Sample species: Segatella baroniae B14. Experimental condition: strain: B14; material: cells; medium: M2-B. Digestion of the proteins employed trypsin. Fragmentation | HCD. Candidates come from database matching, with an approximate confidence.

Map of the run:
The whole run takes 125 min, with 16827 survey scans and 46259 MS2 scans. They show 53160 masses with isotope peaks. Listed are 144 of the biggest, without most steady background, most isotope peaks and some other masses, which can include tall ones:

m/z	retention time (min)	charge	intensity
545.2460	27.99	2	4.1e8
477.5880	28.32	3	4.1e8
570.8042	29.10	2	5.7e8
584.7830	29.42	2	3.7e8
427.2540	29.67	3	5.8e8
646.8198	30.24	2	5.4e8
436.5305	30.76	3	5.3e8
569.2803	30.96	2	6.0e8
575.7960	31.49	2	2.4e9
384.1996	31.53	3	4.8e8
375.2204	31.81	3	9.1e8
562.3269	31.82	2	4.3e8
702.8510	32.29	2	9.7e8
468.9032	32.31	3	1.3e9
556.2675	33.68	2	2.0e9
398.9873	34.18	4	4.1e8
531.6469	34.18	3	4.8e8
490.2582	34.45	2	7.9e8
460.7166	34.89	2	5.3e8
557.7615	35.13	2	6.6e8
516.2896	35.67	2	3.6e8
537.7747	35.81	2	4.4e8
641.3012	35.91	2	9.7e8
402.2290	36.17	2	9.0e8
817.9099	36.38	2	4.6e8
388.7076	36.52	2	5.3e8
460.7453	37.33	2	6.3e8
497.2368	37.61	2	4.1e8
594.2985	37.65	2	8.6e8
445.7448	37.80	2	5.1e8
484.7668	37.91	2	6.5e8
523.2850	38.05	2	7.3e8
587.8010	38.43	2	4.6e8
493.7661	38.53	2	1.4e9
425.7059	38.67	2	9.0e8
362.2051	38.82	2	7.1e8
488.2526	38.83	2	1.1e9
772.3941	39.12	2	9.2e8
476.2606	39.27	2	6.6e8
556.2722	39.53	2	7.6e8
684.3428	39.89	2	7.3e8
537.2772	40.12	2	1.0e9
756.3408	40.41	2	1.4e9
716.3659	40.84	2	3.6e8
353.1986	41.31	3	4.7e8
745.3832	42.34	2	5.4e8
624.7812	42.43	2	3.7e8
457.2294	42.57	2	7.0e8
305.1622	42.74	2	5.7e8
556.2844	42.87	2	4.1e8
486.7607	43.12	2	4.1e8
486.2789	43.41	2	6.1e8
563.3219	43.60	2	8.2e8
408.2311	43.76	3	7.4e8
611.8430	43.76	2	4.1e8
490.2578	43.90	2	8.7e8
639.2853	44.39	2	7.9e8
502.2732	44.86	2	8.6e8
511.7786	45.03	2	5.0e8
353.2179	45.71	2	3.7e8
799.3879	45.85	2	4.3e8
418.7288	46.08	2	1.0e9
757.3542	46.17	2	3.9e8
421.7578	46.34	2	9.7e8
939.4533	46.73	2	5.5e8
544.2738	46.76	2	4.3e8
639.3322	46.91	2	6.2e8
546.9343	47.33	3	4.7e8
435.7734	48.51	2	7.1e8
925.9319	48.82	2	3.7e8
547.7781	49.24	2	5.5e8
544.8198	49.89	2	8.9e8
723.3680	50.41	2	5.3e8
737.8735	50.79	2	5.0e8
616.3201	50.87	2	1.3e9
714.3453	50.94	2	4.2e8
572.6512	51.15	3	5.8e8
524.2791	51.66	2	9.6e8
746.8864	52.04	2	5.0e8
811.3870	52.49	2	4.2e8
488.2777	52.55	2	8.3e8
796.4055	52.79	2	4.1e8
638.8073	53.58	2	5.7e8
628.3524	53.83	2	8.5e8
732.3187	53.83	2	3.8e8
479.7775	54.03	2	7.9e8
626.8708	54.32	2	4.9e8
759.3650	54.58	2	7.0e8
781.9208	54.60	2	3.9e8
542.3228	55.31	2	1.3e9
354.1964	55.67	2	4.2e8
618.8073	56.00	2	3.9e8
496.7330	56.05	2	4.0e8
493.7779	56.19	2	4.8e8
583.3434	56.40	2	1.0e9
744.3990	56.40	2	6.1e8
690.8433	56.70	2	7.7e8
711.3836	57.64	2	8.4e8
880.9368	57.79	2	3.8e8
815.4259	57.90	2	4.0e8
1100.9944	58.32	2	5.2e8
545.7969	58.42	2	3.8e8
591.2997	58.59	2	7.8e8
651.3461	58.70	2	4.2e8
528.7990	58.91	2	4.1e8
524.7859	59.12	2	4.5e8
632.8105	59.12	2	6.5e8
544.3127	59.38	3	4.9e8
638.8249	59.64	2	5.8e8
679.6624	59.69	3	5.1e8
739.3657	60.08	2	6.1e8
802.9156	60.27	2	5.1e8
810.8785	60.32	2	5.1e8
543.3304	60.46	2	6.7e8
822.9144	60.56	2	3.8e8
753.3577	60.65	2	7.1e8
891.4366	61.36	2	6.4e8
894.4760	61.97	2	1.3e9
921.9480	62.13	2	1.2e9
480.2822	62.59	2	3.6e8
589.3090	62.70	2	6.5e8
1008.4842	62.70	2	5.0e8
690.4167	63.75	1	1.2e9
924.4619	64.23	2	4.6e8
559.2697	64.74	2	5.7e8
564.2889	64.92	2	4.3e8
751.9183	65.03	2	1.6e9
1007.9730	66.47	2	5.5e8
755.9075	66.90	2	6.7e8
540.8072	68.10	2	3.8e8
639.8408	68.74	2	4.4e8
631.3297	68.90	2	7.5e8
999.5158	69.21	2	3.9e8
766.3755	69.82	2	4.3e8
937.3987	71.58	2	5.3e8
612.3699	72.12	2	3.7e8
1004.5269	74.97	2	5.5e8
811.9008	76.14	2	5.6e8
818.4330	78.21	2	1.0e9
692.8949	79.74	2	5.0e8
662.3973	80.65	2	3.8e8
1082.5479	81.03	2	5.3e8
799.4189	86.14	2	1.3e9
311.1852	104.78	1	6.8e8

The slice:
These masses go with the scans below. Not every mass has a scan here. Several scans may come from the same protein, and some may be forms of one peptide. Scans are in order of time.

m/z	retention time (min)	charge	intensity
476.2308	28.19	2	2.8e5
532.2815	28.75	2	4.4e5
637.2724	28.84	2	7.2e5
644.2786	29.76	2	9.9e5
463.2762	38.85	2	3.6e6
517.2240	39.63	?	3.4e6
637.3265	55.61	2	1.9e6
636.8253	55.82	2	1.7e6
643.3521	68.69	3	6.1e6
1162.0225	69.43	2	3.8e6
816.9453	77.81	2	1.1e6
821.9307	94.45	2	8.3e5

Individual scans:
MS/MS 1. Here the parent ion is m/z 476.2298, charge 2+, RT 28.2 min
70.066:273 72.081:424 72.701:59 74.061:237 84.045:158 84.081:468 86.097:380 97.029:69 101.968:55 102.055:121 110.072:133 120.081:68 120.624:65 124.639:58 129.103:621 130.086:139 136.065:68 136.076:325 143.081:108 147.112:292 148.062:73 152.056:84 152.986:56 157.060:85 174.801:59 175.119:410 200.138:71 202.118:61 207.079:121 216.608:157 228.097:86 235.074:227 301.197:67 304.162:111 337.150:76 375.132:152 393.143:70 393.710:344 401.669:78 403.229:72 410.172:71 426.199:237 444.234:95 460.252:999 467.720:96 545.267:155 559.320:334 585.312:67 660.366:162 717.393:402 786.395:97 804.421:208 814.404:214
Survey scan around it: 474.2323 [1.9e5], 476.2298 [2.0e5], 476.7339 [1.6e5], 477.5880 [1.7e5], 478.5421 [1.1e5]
Proposed sequence: M[+15.9949]SGTVGVER (secure)
Source protein: Large ribosomal subunit protein bL19 (rplS, D8E022, Segatella baroniae)
Fragment annotation: 175.119: y1, 304.162: y2, 403.229: y3, 460.252: y4, 559.320: y5, 660.366: y6, 717.393: y7, 804.421: y8, 235.074: b2, 393.143: b4, 393.710: y8-H2O++, 228.097: b3-CH4SO, 375.132: b4-H2O, 207.079: a2, 444.234: parent-CH4SO++, 467.720: parent-NH3++, 72.081: imm. V, 74.061: imm. T, 84.045: imm. E-H2O, 102.055: imm. E

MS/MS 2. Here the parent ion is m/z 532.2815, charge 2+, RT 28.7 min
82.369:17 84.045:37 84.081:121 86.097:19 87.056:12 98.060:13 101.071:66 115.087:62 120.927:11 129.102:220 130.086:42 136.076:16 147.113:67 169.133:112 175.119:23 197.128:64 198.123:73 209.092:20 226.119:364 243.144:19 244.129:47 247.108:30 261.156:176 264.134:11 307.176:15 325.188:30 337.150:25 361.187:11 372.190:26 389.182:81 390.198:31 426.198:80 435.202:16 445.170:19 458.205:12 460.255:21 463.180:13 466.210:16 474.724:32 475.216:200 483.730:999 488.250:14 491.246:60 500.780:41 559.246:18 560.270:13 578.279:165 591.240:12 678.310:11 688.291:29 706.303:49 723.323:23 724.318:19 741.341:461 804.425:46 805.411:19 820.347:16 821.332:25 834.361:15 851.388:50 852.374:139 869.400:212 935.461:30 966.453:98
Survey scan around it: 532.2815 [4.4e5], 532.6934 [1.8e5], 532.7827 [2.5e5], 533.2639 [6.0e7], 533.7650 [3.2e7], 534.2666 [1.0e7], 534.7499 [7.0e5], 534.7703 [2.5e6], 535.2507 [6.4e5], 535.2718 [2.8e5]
Compared with scan 1, the neutral mass is about 112.10 Da heavier. The peaks in common include scan 1's y1, y4 and y8.
Proposed sequence: KMSGTVGVER (probable)
Source protein: Large ribosomal subunit protein bL19 (rplS, D8E022, Segatella baroniae)
Fragment annotation: 175.119: y1, 460.255: y4, 804.425: y8, 935.461: y9, 372.190: b8-NH3++, 84.045: imm. E-H2O, 84.081: imm. K-NH3
Probably co-isolated: VPQYSTENK, 2+, precursor 533.26. Ions: 147.113: y1, 197.128: b2, 261.156: y2, 325.188: b3, 390.198: y3, 488.250: b4, 491.246: y4, 578.279: y5, 741.341: y6, 869.400: y7, 966.453: y8

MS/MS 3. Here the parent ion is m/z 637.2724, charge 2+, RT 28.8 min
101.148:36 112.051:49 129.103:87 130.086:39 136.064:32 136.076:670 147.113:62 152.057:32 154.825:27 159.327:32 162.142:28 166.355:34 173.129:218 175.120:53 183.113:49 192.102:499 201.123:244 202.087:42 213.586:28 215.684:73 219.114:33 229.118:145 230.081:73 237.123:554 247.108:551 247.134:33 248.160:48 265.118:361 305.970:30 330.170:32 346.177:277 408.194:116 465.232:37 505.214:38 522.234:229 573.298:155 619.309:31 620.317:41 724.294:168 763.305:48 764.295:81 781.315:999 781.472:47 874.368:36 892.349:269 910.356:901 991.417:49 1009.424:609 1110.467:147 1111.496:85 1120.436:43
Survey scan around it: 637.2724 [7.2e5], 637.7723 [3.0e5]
Proposed sequence: YTVEGSDNC[+57.0215]TK (secure)
Source protein: Putative lipoprotein (PBR_0017, D8DXI5, Segatella baroniae)
Fragment annotation: 147.113: y1, 248.160: y2, 408.194: y3, 522.234: y4, 724.294: y6, 781.315: y7, 910.356: y8, 1009.424: y9, 505.214: y9++, 1110.467: y10, 265.118: b2, 129.103: y1-H2O, 130.086: y1-NH3, 763.305: y7-H2O, 764.295: y7-NH3, 892.349: y8-H2O, 991.417: y9-H2O, 247.108: b2-H2O, 346.177: b3-H2O, 237.123: a2, 173.129: int(TV-CO), 183.113: int(TV-H2O), 201.123: int(TV), 229.118: int(VE), 136.076: imm. Y

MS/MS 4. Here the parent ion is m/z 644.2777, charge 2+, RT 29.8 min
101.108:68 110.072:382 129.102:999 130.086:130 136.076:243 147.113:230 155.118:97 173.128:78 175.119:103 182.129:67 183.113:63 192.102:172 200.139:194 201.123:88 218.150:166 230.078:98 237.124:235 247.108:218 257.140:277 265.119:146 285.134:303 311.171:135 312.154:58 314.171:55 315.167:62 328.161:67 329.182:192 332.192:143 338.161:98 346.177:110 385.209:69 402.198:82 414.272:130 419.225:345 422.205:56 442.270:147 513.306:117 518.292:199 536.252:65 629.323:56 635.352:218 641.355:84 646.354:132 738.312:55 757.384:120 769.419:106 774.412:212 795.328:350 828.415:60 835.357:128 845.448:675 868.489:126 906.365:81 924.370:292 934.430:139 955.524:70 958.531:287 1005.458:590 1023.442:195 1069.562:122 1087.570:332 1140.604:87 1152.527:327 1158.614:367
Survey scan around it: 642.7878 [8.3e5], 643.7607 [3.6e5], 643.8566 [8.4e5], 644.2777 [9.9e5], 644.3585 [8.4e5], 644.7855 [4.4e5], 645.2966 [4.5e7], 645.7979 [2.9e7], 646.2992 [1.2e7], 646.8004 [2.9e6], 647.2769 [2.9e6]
Compared with scan 3, the neutral mass is about 14.01 Da heavier. Shared peaks include that scan's b2 and y1. Shifted by that mass: that scan's y3 to 422.205, y4 to 536.252, y6 to 738.312, y7 to 795.328, y8 to 924.370.
Proposed sequence: YTVEGSDNC[+71.0371]TK (favoured)
Source protein: Putative lipoprotein (PBR_0017, D8DXI5, Segatella baroniae), if the peptide is right
Fragment annotation: 147.113: y1, 422.205: y3, 536.252: y4, 738.312: y6, 795.328: y7, 924.370: y8, 1023.442: y9, 265.119: b2, 129.102: y1-H2O, 130.086: y1-NH3, 906.365: y8-H2O, 247.108: b2-H2O, 346.177: b3-H2O, 237.124: a2, 101.108: imm. K, 136.076: imm. Y

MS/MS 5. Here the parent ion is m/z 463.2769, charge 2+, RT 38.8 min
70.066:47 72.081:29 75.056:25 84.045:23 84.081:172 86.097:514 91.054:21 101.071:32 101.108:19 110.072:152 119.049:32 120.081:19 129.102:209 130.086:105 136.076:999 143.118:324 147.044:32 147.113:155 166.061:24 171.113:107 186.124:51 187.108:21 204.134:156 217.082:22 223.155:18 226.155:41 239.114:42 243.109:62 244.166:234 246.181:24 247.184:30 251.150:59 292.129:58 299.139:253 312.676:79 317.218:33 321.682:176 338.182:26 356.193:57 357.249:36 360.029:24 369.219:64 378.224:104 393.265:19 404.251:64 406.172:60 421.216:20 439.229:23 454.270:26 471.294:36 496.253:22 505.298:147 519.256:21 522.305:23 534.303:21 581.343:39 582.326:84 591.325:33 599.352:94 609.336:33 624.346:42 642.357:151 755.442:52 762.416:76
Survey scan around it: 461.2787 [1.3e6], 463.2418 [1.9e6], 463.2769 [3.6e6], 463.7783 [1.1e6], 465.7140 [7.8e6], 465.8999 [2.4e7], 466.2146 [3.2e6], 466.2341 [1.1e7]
Proposed sequence: unidentified

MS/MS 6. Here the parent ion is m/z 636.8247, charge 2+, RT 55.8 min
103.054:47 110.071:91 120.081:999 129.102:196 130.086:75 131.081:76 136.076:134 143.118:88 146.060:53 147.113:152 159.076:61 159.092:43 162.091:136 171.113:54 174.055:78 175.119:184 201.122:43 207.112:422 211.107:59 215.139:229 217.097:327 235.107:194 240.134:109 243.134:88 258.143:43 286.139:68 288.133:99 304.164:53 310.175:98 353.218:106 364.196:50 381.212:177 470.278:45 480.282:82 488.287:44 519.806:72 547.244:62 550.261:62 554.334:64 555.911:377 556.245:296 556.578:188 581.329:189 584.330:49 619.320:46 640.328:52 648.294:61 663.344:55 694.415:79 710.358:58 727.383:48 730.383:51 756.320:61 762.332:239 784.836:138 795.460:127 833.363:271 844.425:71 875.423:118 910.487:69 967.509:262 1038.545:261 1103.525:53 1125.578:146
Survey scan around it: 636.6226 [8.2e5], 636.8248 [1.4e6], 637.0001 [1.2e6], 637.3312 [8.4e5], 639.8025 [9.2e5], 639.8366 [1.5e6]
Proposed sequence: FSAGDTITVAYK (secure)
Source protein: Large ribosomal subunit protein bL19 (rplS, D8E022, Segatella baroniae)
Fragment annotation: 147.113: y1, 310.175: y2, 381.212: y3, 480.282: y4, 581.329: y5, 694.415: y6, 795.460: y7, 910.487: y8, 967.509: y9, 1038.545: y10, 1125.578: y11, 235.107: b2, 129.102: y1-H2O, 130.086: y1-NH3, 217.097: b2-H2O, 288.133: b3-H2O, 207.112: a2, 131.081: int(SA-CO), 143.118: int(VA-CO), 159.076: int(SA), 171.113: int(VA), 201.122: int(TV), 215.139: int(TI), 120.081: imm. F, 136.076: imm. Y

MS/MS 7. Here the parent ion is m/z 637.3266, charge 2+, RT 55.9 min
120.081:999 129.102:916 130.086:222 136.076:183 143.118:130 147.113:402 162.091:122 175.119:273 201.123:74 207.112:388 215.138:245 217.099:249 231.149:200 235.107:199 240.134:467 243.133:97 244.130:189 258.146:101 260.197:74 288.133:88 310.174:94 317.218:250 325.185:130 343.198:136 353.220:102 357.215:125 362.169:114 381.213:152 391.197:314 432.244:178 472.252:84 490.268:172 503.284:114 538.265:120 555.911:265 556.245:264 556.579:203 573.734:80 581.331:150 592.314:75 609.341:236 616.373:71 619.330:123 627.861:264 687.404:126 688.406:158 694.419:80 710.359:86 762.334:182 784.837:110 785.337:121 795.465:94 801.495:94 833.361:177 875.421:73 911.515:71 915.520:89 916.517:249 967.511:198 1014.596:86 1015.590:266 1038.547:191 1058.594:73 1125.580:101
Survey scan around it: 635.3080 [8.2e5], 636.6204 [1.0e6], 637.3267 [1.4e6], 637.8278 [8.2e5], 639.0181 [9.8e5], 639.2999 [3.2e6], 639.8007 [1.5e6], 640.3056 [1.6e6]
Proposed sequence: FSAGDTITVAYK as its M+1 isotope (secure)
Source protein: Large ribosomal subunit protein bL19 (rplS, D8E022, Segatella baroniae)
Fragment annotation: 147.113: y1, 310.174: y2, 381.213: y3, 581.331: y5, 694.419: y6, 795.465: y7, 967.511: y9, 1038.547: y10, 1125.580: y11, 235.107: b2, 129.102: y1-H2O, 130.086: y1-NH3, 217.099: b2-H2O, 288.133: b3-H2O, 207.112: a2, 120.081: imm. F, 136.076: imm. Y

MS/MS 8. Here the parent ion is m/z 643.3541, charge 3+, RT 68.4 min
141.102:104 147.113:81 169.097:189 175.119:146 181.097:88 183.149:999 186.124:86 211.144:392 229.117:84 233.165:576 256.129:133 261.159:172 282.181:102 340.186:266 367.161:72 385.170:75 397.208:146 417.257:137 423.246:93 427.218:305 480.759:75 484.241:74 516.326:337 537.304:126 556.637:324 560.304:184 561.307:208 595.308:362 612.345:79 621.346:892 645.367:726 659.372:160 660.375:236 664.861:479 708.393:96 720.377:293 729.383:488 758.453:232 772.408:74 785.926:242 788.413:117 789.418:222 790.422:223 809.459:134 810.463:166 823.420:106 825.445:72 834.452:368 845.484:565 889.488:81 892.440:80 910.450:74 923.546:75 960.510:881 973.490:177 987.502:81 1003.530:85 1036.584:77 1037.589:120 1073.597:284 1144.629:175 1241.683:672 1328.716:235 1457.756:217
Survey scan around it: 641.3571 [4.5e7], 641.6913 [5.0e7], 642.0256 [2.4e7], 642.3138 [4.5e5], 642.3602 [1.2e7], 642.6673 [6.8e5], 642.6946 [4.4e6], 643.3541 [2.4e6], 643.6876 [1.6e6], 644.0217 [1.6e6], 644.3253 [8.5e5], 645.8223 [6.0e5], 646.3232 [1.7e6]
Proposed sequence: IFPIESPAIDSIEVNKR (secure)
Source protein: Large ribosomal subunit protein bL19 (rplS, D8E022, Segatella baroniae)
Fragment annotation: 175.119: y1, 417.257: y3, 516.326: y4, 645.367: y5, 758.453: y6, 845.484: y7, 423.246: y7++, 960.510: y8, 480.759: y8++, 1073.597: y9, 537.304: y9++, 1144.629: y10, 1241.683: y11, 621.346: y11++, 1328.716: y12, 664.861: y12++, 1457.756: y13, 729.383: y13++, 785.926: y14++, 834.452: y15++, 556.637: y15+++, 261.159: b2, 612.345: y11-H2O++, 720.377: y13-H2O++, 825.445: y15-H2O++, 233.165: a2, 141.102: int(PA-CO), 169.097: int(PA), 183.149: int(PI-CO), 211.144: int(PI), 229.117: int(ID), 256.129: int(SPA), 282.181: int(PAI), 340.186: int(PIE), 385.170: int(ESPA), 397.208: int(PAID), 427.218: int(PIES), 484.241: int(PAIDS), 595.308: int(PIESPA)

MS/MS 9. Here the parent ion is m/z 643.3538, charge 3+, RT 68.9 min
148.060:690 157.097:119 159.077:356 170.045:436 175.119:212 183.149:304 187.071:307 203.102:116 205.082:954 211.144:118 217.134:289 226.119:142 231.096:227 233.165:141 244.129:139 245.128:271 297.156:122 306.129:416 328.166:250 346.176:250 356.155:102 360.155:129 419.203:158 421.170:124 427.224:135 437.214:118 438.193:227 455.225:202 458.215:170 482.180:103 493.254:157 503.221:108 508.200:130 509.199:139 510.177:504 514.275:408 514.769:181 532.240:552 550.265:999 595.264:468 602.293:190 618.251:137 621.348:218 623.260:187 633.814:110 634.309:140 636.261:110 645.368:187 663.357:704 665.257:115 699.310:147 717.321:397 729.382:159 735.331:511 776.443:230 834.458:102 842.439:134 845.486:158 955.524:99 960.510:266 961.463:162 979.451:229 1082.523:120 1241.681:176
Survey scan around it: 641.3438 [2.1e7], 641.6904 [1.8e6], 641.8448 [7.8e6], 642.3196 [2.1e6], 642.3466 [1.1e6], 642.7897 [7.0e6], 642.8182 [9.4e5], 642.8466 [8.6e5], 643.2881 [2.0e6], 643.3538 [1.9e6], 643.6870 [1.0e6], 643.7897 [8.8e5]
Same precursor as scan 8. Recurring here: scan 8's y1, y5, y7, y8, y11, y11++, y13++ and y15++.
Proposed sequence: IFPIESPAIDSIEVNKR (probable)
Source protein: Large ribosomal subunit protein bL19 (rplS, D8E022, Segatella baroniae)
Fragment annotation: 175.119: y1, 645.368: y5, 845.486: y7, 960.510: y8, 1241.681: y11, 621.348: y11++, 729.382: y13++, 834.458: y15++, 233.165: a2
Probably co-isolated: VGSAGTFDPFTGE, 2+, precursor 642.79. Ions: 148.060: y1, 157.097: b2, 205.082: y2, 244.129: b3, 306.129: y3, 735.331: b8, 979.451: b10

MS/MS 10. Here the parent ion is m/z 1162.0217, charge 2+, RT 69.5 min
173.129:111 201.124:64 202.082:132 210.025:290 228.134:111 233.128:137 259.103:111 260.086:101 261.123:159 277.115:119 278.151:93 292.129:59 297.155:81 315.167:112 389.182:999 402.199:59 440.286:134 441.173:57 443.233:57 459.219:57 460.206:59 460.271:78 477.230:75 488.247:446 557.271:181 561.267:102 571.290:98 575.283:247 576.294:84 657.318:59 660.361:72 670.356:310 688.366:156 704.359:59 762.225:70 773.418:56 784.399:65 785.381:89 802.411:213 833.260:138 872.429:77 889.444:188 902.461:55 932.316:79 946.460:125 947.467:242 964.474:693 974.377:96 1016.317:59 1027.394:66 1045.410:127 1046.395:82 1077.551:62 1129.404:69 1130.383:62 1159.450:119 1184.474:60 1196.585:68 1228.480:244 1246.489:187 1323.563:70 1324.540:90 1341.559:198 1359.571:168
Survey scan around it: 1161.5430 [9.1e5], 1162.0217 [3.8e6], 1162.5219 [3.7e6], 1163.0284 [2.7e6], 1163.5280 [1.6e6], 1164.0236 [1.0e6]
Proposed sequence: unknown

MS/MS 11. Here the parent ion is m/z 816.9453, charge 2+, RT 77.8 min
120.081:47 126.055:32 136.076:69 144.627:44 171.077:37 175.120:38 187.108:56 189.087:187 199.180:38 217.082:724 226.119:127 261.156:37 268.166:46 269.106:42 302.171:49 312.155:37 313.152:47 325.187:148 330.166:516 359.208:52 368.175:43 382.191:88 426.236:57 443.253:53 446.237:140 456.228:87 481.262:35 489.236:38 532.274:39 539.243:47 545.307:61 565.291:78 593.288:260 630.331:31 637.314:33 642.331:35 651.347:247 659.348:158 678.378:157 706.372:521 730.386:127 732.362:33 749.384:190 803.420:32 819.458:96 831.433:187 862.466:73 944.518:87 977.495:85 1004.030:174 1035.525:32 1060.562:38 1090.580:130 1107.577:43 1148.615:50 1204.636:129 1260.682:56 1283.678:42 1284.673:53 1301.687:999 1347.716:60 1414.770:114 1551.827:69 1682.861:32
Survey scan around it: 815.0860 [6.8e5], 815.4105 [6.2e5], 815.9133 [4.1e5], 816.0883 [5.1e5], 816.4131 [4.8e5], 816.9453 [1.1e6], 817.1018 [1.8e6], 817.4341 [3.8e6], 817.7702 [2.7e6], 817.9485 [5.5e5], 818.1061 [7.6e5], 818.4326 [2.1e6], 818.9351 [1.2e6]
Proposed sequence: VSVSGIIDLPLYDNK (probable)
Source protein: Putative lipoprotein (PBR_0017, D8DXI5, Segatella baroniae)
Fragment annotation: 261.156: y2, 539.243: y4, 749.384: y6, 862.466: y7, 977.495: y8, 1090.580: y9, 1260.682: y11, 1347.716: y12, 187.108: b2, 732.362: y6-NH3, 268.166: b3-H2O, 136.076: imm. Y
Probably co-isolated: SEILPQVMHLPPYLTANVSPSR, 3+, precursor 817.10. Ions: 175.120: y1, 217.082: b2, 330.166: b3, 443.253: b4, 446.237: y4, 545.307: y5, 659.348: y6, 730.386: y7, 831.433: y8, 944.518: y9, 1035.525: b9, 1107.577: y10, 1148.615: b10, 1204.636: y11, 1301.687: y12, 1414.770: y13, 1551.827: y14, 1682.861: y15

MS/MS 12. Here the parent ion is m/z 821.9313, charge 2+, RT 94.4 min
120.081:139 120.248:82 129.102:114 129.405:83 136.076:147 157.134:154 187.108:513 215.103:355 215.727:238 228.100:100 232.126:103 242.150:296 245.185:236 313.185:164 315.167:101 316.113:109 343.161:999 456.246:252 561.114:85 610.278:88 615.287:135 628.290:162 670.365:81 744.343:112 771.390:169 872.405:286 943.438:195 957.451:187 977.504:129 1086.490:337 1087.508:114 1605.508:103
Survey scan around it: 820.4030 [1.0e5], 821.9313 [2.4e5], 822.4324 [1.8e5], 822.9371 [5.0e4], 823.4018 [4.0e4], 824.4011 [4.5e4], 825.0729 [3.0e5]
Proposed sequence: DVQISDIDAEIQALL (secure)
Source protein: Putative lipoprotein (PBR_0017, D8DXI5, Segatella baroniae)
Fragment annotation: 245.185: y2, 215.103: b2, 343.161: b3, 456.246: b4, 771.390: b7, 957.451: b9, 1086.490: b10, 187.108: a2, 315.167: a3, 242.150: int(QI), 313.185: int(IQA), 316.113: int(DAE)

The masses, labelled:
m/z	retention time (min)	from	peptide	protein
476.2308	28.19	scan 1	M[+15.9949]SGTVGVER	rplS
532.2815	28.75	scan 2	KMSGTVGVER	rplS
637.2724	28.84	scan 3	YTVEGSDNC[+57.0215]TK	Putative lipoprotein (D8DXI5)
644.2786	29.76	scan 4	YTVEGSDNC[+71.0371]TK (uncertain)	Putative lipoprotein (D8DXI5), if the peptide is right
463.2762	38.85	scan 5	unknown	-
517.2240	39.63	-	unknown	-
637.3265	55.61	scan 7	FSAGDTITVAYK as its M+1 isotope	rplS
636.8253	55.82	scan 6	FSAGDTITVAYK	rplS
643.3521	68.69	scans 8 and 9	IFPIESPAIDSIEVNKR	rplS
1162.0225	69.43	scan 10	unknown	-
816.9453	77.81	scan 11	VSVSGIIDLPLYDNK	Putative lipoprotein (D8DXI5)
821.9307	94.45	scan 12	DVQISDIDAEIQALL	Putative lipoprotein (D8DXI5)

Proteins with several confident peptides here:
- Scans 1, 2, 6, 7, 8 and 9: 4 peptides of Large ribosomal subunit protein bL19 (rplS, D8E022, Segatella baroniae). These scans cover residues 20-31 and 63-89 of its 120 residues.
- Scans 3, 11 and 12: 3 peptides of Putative lipoprotein (PBR_0017, D8DXI5, Segatella baroniae). These scans cover residues 112-122, 258-272 and 378-392 of its 392 residues. Scan 4 may belong here too.